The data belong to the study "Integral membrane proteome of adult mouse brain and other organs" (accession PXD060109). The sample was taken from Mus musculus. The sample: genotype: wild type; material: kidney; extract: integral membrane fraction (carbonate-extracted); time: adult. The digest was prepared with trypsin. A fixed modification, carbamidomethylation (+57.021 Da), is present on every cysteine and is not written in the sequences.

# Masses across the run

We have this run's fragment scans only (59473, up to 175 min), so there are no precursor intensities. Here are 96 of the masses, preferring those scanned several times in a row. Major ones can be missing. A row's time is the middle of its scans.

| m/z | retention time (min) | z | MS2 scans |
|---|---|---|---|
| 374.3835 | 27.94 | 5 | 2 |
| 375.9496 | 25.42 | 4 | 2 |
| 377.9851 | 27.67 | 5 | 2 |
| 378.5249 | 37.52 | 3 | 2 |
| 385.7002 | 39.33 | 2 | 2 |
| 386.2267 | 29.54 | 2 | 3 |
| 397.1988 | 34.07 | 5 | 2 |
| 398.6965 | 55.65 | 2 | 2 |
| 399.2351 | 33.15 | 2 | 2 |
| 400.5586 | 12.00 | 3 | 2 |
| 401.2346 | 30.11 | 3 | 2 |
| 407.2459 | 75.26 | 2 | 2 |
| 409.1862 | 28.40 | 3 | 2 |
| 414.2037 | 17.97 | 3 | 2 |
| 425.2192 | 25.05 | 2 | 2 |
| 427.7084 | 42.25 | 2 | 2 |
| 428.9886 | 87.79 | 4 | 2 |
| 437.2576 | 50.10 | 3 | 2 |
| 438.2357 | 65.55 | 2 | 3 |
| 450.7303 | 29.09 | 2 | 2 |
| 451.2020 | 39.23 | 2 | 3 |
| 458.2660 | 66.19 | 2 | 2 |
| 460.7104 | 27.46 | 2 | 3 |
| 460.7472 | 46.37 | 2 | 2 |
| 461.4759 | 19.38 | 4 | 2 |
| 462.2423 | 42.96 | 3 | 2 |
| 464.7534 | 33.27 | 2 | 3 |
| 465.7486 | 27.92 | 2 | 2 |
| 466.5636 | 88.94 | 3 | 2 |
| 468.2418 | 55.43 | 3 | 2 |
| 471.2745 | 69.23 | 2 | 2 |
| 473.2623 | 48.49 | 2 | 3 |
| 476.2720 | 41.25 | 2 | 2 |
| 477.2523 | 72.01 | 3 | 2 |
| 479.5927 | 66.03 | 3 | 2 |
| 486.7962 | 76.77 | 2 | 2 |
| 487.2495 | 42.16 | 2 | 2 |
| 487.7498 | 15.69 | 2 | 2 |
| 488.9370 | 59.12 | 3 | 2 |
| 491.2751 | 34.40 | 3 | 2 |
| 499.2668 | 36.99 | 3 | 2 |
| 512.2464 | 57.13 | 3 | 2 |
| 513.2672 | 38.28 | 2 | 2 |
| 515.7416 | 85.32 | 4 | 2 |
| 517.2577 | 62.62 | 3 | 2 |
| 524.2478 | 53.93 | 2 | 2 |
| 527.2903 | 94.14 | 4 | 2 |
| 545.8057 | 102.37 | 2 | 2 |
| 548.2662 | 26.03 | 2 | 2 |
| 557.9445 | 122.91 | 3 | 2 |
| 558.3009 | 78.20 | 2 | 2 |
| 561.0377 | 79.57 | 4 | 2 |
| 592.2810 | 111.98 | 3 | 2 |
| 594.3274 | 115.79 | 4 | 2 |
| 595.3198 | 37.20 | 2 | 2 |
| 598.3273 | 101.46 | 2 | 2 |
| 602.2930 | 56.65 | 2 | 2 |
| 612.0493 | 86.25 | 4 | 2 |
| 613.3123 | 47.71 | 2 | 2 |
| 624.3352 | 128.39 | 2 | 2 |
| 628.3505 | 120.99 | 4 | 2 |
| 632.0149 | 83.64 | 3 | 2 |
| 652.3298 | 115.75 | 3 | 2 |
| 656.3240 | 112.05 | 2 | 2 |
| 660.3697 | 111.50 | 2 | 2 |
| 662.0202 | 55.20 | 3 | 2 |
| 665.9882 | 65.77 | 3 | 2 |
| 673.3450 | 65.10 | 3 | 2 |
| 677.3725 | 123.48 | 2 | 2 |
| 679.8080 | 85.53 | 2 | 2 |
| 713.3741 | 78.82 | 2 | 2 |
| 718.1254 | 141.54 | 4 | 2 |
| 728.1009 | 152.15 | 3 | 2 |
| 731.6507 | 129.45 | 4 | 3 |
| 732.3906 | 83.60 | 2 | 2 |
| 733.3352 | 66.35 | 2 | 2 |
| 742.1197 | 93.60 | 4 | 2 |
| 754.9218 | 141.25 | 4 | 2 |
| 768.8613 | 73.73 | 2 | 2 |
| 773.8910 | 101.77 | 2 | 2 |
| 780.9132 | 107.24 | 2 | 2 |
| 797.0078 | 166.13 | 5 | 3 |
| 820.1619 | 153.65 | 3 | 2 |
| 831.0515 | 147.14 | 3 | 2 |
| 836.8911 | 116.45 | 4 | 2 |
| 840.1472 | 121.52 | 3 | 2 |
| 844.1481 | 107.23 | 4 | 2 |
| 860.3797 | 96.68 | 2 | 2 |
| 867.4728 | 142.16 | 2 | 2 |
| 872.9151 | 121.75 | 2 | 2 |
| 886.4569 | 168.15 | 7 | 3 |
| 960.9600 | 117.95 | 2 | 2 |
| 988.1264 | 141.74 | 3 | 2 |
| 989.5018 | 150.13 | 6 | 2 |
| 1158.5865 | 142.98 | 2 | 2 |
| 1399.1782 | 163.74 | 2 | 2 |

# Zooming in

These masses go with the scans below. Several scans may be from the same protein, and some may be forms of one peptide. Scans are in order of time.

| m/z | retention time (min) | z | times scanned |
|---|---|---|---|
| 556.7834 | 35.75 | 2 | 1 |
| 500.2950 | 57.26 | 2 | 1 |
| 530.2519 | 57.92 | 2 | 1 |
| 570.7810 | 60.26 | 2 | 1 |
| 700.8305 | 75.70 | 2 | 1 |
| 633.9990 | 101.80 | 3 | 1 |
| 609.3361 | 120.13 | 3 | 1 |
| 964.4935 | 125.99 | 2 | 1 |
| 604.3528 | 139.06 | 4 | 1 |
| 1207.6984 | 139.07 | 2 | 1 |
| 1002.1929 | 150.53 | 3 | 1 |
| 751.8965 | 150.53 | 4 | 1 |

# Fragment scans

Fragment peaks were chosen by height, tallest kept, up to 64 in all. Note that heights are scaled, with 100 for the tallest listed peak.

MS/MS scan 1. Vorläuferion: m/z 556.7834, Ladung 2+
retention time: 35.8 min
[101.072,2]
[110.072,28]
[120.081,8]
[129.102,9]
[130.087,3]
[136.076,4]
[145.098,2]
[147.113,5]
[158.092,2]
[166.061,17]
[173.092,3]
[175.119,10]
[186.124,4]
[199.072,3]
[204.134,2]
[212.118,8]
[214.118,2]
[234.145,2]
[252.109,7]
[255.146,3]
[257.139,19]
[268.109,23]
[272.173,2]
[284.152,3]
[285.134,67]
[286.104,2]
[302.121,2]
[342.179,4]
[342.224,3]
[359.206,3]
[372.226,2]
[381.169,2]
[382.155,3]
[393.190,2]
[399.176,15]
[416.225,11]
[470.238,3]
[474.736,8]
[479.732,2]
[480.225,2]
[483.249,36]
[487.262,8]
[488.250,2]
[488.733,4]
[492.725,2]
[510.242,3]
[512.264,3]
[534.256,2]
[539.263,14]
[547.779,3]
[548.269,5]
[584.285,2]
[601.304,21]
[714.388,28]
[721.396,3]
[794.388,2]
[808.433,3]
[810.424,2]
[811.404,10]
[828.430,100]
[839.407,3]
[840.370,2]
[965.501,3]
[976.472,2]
Likeliest peptide: FHNLNAGPSR
Assignment confidence: very strong, 99%
From: Glycerol-3-phosphate dehydrogenase, mitochondrial (Gpd2, Q64521)
Peaks accounted for: 110.07 imm. H; 120.08 imm. F; 158.09 y(1)-NH3; 175.12 y(1); 252.11 int. HN; 257.14 a(2); 285.13 b(2); 342.18 y(3)-NH3; 359.21 y(3); 381.17 b(3)-H2O; 382.16 b(3)-NH3; 399.18 b(3); 416.23 y(4); 470.24 y(5)-NH3; 474.74 y(9)-NH3(2+); 483.25 y(9)(2+); 487.26 y(5); 512.26 b(4); 547.78 parent-H2O(2+); 548.27 parent-NH3(2+); 601.30 y(6); 714.39 y(7); 810.42 y(8)-H2O; 811.40 y(8)-NH3; 828.43 y(8)

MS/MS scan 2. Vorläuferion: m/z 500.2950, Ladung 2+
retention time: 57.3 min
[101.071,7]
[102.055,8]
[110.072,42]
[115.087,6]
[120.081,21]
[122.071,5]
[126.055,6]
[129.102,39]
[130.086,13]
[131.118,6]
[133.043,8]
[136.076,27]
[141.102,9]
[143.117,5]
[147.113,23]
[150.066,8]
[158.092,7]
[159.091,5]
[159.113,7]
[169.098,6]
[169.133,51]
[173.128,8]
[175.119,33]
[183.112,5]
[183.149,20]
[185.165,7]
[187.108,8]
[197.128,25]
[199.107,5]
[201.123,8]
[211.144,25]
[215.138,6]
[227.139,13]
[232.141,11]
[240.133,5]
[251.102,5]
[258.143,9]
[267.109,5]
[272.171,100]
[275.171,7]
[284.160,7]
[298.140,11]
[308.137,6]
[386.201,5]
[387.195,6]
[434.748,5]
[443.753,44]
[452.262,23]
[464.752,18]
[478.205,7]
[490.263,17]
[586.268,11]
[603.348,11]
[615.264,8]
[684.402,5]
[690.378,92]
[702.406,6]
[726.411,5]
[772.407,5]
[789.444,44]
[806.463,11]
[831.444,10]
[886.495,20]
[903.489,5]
Likeliest peptide: LPVSLSQQK
Assignment confidence: very strong, 99%
From: Peroxisomal membrane protein PEX16 (Pex16, Q91XC9)
Peaks accounted for: 101.07 imm. Q; 129.10 y(1)-H2O; 130.09 y(1)-NH3; 147.11 y(1); 183.15 a(2); 211.14 b(2); 258.14 y(2)-NH3; 275.17 y(2); 284.16 int. PVS; 386.20 y(3)-NH3; 434.75 y(8)-H2O(2+); 443.75 y(8)(2+); 490.26 y(4); 603.35 y(5); 690.38 y(6); 789.44 y(7); 886.50 y(8)

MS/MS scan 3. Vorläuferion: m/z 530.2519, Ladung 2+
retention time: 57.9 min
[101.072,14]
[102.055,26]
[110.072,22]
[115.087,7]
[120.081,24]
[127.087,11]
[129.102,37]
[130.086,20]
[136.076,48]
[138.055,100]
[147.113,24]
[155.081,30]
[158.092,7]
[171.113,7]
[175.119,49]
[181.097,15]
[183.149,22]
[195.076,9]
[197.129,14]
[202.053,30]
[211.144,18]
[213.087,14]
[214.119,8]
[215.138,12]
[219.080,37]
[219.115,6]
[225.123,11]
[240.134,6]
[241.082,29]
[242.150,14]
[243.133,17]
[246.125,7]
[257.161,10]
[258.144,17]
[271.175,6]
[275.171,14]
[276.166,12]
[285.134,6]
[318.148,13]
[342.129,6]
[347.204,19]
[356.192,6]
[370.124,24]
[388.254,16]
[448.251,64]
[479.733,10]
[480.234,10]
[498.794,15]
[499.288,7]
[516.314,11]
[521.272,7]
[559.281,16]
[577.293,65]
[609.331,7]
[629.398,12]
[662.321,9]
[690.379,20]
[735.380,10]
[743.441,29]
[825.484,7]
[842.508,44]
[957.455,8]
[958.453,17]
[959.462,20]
Likeliest peptide: [Gln->pyro-Glu]-QEELETATR
Assignment confidence: very strong, 99%
From: Glycerol-3-phosphate dehydrogenase, mitochondrial (Gpd2, Q64521)
Peaks accounted for: 101.07 imm. Q; 102.06 imm. E; 158.09 y(1)-NH3; 175.12 y(1); 213.09 a(2); 241.08 b(2); 276.17 y(2); 342.13 a(3); 347.20 y(3); 370.12 b(3); 448.25 y(4); 559.28 y(5)-H2O; 577.29 y(5); 690.38 y(6)
Probably mixed in: AM[Oxidation]VNLQIQK/2 at m/z 530.79, with 147.11 y(1); 219.08 b(2); 275.17 y(2); 318.15 b(3); 388.25 y(3); 516.31 y(4); 629.40 y(5); 743.44 y(6); 842.51 y(7)

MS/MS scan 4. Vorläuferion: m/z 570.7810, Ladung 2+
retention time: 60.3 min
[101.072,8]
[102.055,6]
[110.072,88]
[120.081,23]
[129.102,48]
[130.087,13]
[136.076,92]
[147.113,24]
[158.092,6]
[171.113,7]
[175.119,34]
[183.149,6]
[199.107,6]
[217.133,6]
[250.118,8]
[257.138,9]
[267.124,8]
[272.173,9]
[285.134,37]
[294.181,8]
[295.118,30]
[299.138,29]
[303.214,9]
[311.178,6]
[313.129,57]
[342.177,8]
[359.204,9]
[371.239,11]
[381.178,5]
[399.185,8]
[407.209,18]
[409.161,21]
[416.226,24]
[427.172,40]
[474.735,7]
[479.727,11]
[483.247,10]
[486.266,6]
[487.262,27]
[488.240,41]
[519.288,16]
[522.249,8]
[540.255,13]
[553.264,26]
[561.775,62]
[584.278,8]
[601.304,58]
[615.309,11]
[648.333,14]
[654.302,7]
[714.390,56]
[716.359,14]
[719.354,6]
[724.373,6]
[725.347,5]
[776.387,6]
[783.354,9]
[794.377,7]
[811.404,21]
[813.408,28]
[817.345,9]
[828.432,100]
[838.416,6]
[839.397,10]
Compared with scan 1, this peptide measures about 28.00 Da heavier. Recurring here: scan 1's y(1), y(3), y(4), y(5), y(6), y(7), y(8) and y(9)(2+). Shifted by that mass: that scan's b(2) to 313.13, b(3) to 427.17, b(4) to 540.26.
Likeliest peptide: [Formyl]-FHNLNAGPSR
Assignment confidence: strong, 85%
From: Glycerol-3-phosphate dehydrogenase, mitochondrial (Gpd2, Q64521)
Peaks accounted for: 110.07 imm. H; 120.08 imm. F; 158.09 y(1)-NH3; 175.12 y(1); 285.13 a(2); 295.12 b(2)-H2O; 313.13 b(2); 342.18 y(3)-NH3; 359.20 y(3); 409.16 b(3)-H2O; 416.23 y(4); 427.17 b(3); 474.74 y(9)-NH3(2+); 483.25 y(9)(2+); 487.26 y(5); 522.25 b(4)-H2O; 540.26 b(4); 561.78 parent-H2O(2+); 584.28 y(6)-NH3; 601.30 y(6); 654.30 b(5); 714.39 y(7); 811.40 y(8)-NH3; 828.43 y(8)

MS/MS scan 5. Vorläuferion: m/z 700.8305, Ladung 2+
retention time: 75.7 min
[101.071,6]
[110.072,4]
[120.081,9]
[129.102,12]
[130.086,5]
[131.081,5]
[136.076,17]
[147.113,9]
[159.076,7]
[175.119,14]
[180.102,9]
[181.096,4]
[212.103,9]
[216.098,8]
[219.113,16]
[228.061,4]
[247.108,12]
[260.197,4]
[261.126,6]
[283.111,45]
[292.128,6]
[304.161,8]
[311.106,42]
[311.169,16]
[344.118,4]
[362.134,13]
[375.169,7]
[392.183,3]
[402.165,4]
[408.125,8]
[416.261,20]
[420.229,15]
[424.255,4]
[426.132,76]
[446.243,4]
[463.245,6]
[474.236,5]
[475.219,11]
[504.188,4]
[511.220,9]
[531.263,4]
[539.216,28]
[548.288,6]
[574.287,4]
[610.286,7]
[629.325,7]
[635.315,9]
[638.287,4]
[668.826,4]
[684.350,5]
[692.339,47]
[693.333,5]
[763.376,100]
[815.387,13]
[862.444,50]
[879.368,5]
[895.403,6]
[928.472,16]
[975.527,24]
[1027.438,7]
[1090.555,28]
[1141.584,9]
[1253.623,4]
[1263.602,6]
Likeliest peptide: M[Oxidation]YDLVAGSQCLK
Assignment confidence: very strong, 99%
From: Glycerol-3-phosphate dehydrogenase, mitochondrial (Gpd2, Q64521)
Peaks accounted for: 101.07 imm. Q; 129.10 y(1)-H2O; 130.09 y(1)-NH3; 136.08 imm. Y; 147.11 y(1); 216.10 int. SQ; 247.11 b(2)-CH4SO; 260.20 y(2); 283.11 a(2); 311.11 b(2); 362.13 b(3)-CH4SO; 392.18 int. YDL; 408.13 b(3)-H2O; 420.23 y(3); 426.13 b(3); 475.22 b(4)-CH4SO; 511.22 a(4); 531.26 y(4)-NH3; 539.22 b(4); 548.29 y(4); 574.29 b(5)-CH4SO; 610.29 a(5); 635.32 y(5); 638.29 b(5); 692.34 y(6); 763.38 y(7); 862.44 y(8); 975.53 y(9); 1090.56 y(10); 1253.62 y(11)

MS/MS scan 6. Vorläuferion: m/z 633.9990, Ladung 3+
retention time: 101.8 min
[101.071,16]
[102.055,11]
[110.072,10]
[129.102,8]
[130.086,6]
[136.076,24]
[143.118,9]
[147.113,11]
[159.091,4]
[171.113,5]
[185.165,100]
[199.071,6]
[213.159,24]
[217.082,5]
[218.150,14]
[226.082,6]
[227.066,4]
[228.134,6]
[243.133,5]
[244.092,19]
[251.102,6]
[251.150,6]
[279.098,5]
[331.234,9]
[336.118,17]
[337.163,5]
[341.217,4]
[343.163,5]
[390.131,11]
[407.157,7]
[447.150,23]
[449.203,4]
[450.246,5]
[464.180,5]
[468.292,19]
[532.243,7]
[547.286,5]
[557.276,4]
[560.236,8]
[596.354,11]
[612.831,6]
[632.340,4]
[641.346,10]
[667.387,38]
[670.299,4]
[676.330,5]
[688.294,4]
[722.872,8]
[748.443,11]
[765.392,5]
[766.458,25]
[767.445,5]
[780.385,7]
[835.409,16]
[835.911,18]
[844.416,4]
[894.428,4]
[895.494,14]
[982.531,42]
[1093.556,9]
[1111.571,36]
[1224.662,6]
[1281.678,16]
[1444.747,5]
Likeliest peptide: LVQDYGLESEVAQHLAK
Assignment confidence: very strong, 99%
From: Glycerol-3-phosphate dehydrogenase, mitochondrial (Gpd2, Q64521)
Peaks accounted for: 101.07 imm. Q; 102.06 imm. E; 110.07 imm. H; 129.10 y(1)-H2O; 130.09 y(1)-NH3; 136.08 imm. Y; 143.12 int. GL-CO; 147.11 y(1); 171.11 int. GL; 185.17 a(2); 199.07 int. ES-H2O; 213.16 b(2); 217.08 int. ES; 218.15 y(2); 228.13 int. VQ; 243.13 int. LE; 244.09 int. QD; 251.10 int. DY-CO; 251.15 int. HL; 279.10 int. DY; 331.23 y(3); 336.12 int. DYG; 337.16 int. AQH; 341.22 b(3); 343.16 int. VQD; 407.16 int. QDY; 449.20 int. DYGL; 450.25 int. AQHL; 464.18 int. QDYG; 468.29 y(4); 547.29 y(10)-H2O(2+); 596.35 y(5); 612.83 y(11)(2+); 632.34 y(12)-H2O(2+); 641.35 y(12)(2+); 667.39 y(6); 676.33 b(6); 722.87 y(13)(2+); 766.46 y(7); 780.39 y(14)(2+); 835.41 y(15)-H2O(2+); 835.91 y(15)-NH3(2+); 844.42 y(15)(2+); 895.49 y(8); 982.53 y(9); 1093.56 y(10)-H2O; 1111.57 y(10); 1224.66 y(11); 1281.68 y(12); 1444.75 y(13)

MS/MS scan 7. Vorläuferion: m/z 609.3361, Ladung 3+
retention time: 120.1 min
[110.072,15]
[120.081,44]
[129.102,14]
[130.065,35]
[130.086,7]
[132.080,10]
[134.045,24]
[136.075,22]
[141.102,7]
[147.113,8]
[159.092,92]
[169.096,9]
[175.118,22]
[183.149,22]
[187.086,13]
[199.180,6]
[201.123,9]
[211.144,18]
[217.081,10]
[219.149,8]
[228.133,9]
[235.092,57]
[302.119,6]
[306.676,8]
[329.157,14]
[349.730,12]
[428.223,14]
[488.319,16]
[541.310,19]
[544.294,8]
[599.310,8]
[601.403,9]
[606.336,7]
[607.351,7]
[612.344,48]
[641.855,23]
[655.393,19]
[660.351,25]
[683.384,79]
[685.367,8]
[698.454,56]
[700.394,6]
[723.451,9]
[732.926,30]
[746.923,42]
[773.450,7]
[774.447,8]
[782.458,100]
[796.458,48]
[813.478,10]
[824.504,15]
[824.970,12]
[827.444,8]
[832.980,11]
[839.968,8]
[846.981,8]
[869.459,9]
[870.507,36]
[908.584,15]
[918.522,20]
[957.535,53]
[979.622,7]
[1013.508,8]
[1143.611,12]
Likeliest peptide: RGDVLAAWSGIRPLVTD
Assignment confidence: very strong, 99%
From: Glycerol-3-phosphate dehydrogenase, mitochondrial (Gpd2, Q64521)
Peaks accounted for: 134.05 y(1); 159.09 imm. W; 183.15 int. PL-CO; 201.12 int. VT; 211.14 int. PL; 217.08 y(2)-H2O; 235.09 y(2); 306.68 b(6)(2+); 329.16 b(3); 428.22 b(4); 541.31 b(5); 544.29 y(5); 599.31 y(11)-NH3(2+); 612.34 b(6); 641.86 b(12)(2+); 683.38 b(7); 700.39 y(6); 746.92 b(14)(2+); 796.46 b(15)(2+); 813.48 y(7); 846.98 b(16)(2+); 869.46 b(8); 870.51 y(8); 957.54 y(9); 1013.51 b(10); 1143.61 y(10)

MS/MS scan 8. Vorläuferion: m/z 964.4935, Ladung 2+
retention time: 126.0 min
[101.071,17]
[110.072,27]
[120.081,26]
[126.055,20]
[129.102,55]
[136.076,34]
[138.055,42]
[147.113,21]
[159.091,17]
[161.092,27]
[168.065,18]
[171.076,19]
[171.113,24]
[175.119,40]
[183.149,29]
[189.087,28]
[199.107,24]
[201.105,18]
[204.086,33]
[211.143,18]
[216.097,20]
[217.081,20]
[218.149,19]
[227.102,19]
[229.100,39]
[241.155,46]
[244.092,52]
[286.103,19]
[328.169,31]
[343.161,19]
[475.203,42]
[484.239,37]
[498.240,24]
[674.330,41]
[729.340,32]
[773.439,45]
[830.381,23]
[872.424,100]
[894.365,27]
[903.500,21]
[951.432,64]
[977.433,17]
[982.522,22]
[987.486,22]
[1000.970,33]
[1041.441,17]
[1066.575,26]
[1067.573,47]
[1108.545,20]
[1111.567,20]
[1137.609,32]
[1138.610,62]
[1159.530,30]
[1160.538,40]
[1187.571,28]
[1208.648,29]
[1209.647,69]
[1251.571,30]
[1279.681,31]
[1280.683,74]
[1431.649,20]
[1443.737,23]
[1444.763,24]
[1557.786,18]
Likeliest peptide: [Formyl]-LVQDYGLESEVAQHLAK
Assignment confidence: very weak, 35%
From: Glycerol-3-phosphate dehydrogenase, mitochondrial (Gpd2, Q64521), if the peptide is right
Peaks accounted for: 101.07 imm. Q; 110.07 imm. H; 129.10 y(1)-H2O; 136.08 imm. Y; 147.11 y(1); 218.15 y(2); 241.16 b(2); 484.24 b(4); 982.52 y(9); 1111.57 y(10); 1444.76 y(13)

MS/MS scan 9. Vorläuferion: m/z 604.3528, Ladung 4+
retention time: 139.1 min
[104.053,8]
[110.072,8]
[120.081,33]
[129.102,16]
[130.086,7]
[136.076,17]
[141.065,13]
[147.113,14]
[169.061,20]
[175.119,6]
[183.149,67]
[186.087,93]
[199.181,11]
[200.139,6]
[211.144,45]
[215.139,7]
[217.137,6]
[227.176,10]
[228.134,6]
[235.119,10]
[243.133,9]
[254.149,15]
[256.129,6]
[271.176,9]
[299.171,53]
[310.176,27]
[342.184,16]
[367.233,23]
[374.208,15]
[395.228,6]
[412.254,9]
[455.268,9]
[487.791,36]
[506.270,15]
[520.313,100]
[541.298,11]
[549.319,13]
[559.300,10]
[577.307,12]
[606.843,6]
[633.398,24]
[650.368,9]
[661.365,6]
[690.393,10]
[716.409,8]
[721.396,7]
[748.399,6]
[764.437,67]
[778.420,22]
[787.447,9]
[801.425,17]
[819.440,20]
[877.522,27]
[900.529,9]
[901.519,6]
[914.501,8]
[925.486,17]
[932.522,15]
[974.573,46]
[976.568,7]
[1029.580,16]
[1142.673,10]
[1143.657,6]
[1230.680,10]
Likeliest peptide: ANLLEIAPHLSAPLPIMLPLYK
Assignment confidence: very strong, 99%
From: Glycerol-3-phosphate dehydrogenase, mitochondrial (Gpd2, Q64521)
Peaks accounted for: 104.05 imm. M; 110.07 imm. H; 129.10 y(1)-H2O; 130.09 y(1)-NH3; 136.08 imm. Y; 147.11 y(1); 169.06 b(2)-NH3; 183.15 int. PL-CO; 186.09 b(2); 199.18 int. LL-CO; 200.14 int. NL-CO; 211.14 int. PL; 215.14 int. LE-CO; 227.18 int. LL; 228.13 int. NL; 235.12 int. PH; 243.13 int. LE; 256.13 int. SAP; 271.18 a(3); 299.17 b(3); 310.18 y(2); 342.18 int. PIM; 374.21 y(6)-NH3(2+); 395.23 b(4)-NH3; 412.25 b(4); 455.27 int. LPIM; 487.79 y(8)(2+); 506.27 int. PHLSA; 520.31 y(4); 541.30 b(5); 606.84 b(12)-H2O(2+); 633.40 y(5); 764.44 y(6); 877.52 y(7); 974.57 y(8); 1230.68 b(12)

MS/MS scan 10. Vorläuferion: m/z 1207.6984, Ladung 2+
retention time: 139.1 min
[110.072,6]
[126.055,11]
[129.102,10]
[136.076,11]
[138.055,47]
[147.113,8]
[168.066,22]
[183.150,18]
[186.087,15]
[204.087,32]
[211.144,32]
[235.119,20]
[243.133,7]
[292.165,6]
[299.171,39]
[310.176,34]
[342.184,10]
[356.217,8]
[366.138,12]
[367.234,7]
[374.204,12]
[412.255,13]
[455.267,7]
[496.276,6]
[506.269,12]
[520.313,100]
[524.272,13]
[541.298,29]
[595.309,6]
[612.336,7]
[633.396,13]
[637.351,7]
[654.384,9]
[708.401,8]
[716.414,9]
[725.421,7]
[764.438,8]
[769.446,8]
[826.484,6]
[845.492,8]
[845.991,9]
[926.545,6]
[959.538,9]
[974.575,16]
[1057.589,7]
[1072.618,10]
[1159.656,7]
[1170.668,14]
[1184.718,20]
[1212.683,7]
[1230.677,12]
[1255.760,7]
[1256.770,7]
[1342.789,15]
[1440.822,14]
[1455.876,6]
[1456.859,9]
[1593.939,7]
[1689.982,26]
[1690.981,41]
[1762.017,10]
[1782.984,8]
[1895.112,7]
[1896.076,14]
Same neutral mass as scan 9, at another charge and at about the same time. Shared peaks include that scan's b(5), b(12), y(1), y(2), y(4), y(5), y(6) and y(8).
Likeliest peptide: ANLLEIAPHLSAPLPIMLPLYK
Assignment confidence: very strong, 99%
From: Glycerol-3-phosphate dehydrogenase, mitochondrial (Gpd2, Q64521)
Peaks accounted for: 110.07 imm. H; 129.10 y(1)-H2O; 136.08 imm. Y; 147.11 y(1); 183.15 int. PL-CO; 186.09 b(2); 211.14 int. PL; 235.12 int. PH; 243.13 int. LE; 292.17 y(2)-H2O; 299.17 b(3); 310.18 y(2); 342.18 int. PIM; 356.22 int. LLE; 412.26 b(4); 455.27 int. LPIM; 506.27 int. PHLSA; 520.31 y(4); 524.27 b(5)-NH3; 541.30 b(5); 633.40 y(5); 637.35 b(6)-NH3; 654.38 b(6); 708.40 b(7)-NH3; 725.42 b(7); 764.44 y(6); 769.45 b(15)(2+); 845.49 y(15)(2+); 845.99 y(15)(2+) 13C; 959.54 b(9); 974.58 y(8); 1072.62 b(10); 1159.66 b(11); 1184.72 y(10); 1212.68 b(12)-H2O; 1230.68 b(12); 1255.76 y(11); 1256.77 y(11) 13C; 1342.79 y(12); 1440.82 b(14); 1455.88 y(13); 1689.98 y(15); 1690.98 y(15) 13C

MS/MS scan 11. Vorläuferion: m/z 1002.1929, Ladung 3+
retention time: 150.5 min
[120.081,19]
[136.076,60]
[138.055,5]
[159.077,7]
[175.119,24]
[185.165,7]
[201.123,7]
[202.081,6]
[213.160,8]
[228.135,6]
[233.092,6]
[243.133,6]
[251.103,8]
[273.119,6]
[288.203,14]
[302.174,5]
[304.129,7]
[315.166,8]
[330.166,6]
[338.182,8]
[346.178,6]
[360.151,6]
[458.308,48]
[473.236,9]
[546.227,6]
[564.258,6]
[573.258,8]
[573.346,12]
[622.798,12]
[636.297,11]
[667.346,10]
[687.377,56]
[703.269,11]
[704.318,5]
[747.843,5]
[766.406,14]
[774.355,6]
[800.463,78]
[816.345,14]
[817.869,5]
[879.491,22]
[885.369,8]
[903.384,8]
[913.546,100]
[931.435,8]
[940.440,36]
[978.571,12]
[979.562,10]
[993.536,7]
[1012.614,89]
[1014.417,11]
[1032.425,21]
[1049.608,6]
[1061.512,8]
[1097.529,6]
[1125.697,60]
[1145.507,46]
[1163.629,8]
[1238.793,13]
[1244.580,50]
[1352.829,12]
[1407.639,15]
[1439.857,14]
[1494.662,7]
Likeliest peptide: FSDSHELSELVYSASNLLVLLNDGILR
Assignment confidence: very strong, 99%
From: Peroxisomal membrane protein PEX16 (Pex16, Q91XC9)
Peaks accounted for: 120.08 imm. F; 136.08 imm. Y; 159.08 int. SA; 175.12 y(1); 185.17 int. LV-CO; 201.12 int. LS; 202.08 int. SN; 213.16 int. LV; 228.14 int. NL; 233.09 int. YS-H2O; 243.13 int. EL; 251.10 int. YS; 273.12 int. ASN; 288.20 y(2); 315.17 int. SNL; 330.17 int. ELS; 360.15 int. SASN; 458.31 y(4); 564.26 b(10)-H2O(2+); 573.26 b(10)(2+); 622.80 b(11)(2+); 687.38 y(6); 703.27 b(6); 704.32 b(12)(2+); 747.84 b(13)(2+); 774.36 b(14)-H2O(2+); 800.46 y(7); 816.35 b(7); 817.87 b(15)-H2O(2+); 885.37 b(8)-H2O; 903.38 b(8); 913.55 y(8); 931.44 b(17)-H2O(2+); 940.44 b(17)(2+); 978.57 y(18)-NH3(2+); 1012.61 y(9); 1014.42 b(9)-H2O; 1032.43 b(9); 1125.70 y(10); 1145.51 b(10); 1238.79 y(11); 1244.58 b(11); 1352.83 y(12); 1407.64 b(12); 1439.86 y(13); 1494.66 b(13)

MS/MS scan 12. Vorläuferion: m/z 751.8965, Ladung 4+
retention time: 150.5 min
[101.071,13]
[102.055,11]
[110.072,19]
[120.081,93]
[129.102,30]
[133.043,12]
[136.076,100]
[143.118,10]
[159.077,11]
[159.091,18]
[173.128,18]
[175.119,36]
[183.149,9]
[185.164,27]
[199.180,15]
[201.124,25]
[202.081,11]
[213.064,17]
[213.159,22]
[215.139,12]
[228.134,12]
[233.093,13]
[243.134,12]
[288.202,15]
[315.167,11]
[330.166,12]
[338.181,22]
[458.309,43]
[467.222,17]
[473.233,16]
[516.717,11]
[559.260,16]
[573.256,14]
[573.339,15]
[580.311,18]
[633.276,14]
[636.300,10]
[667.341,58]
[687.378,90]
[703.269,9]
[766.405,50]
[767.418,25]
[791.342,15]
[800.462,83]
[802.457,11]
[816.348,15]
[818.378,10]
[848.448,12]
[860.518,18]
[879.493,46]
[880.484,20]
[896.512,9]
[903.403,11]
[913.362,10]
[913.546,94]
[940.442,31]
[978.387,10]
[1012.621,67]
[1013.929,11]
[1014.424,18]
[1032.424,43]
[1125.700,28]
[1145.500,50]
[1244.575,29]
Same neutral mass as scan 11, in a different charge state and at about the same time. The peaks in common include scan 11's y(1), y(2), y(4), y(6), y(7), y(8), y(9) and y(10).
Likeliest peptide: FSDSHELSELVYSASNLLVLLNDGILR
Assignment confidence: very strong, 99%
From: Peroxisomal membrane protein PEX16 (Pex16, Q91XC9)
Peaks accounted for: 102.06 imm. E; 110.07 imm. H; 120.08 imm. F; 136.08 imm. Y; 159.08 int. SA; 173.13 int. LS-CO; 175.12 y(1); 185.16 int. LV-CO; 201.12 int. LS; 202.08 int. SN; 213.16 int. LV; 215.14 int. EL-CO; 228.13 int. NL; 243.13 int. EL; 288.20 y(2); 315.17 int. SNL; 330.17 int. ELS; 458.31 y(4); 467.22 int. SHEL; 516.72 b(9)(2+); 573.26 b(10)(2+); 573.34 y(5); 687.38 y(6); 703.27 b(6); 800.46 y(7); 816.35 b(7); 896.51 y(8)-NH3; 913.55 y(8); 940.44 b(17)(2+); 1012.62 y(9); 1014.42 b(9)-H2O; 1032.42 b(9); 1125.70 y(10); 1145.50 b(10); 1244.58 b(11)

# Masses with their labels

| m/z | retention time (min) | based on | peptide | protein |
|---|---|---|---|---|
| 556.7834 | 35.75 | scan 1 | FHNLNAGPSR | Gpd2 |
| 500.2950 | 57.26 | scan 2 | LPVSLSQQK | Pex16 |
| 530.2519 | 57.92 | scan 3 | [Gln->pyro-Glu]-QEELETATR | Gpd2 |
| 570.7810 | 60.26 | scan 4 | [Formyl]-FHNLNAGPSR | Gpd2 |
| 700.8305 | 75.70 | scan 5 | M[Oxidation]YDLVAGSQCLK | Gpd2 |
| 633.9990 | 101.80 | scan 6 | LVQDYGLESEVAQHLAK | Gpd2 |
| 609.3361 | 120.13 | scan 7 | RGDVLAAWSGIRPLVTD | Gpd2 |
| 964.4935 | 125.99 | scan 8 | [Formyl]-LVQDYGLESEVAQHLAK (only a guess) | Gpd2, if the peptide is right |
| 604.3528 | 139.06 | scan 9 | ANLLEIAPHLSAPLPIMLPLYK | Gpd2 |
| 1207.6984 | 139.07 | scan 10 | ANLLEIAPHLSAPLPIMLPLYK | Gpd2 |
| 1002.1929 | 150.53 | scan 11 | FSDSHELSELVYSASNLLVLLNDGILR | Pex16 |
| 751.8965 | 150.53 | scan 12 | FSDSHELSELVYSASNLLVLLNDGILR | Pex16 |

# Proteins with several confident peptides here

- Scans 1, 3, 4, 5, 6, 7, 9 and 10: 6 peptides of Glycerol-3-phosphate dehydrogenase, mitochondrial (Gpd2, Q64521). These scans cover residues 145-166, 179-190, 391-407, 454-463, 483-499 and 589-597 of its 727 residues. Scan 8 may belong here too.
- Scans 2, 11 and 12: 2 peptides of Peroxisomal membrane protein PEX16 (Pex16, Q91XC9). These scans cover residues 40-66 and 73-81 of its 336 residues.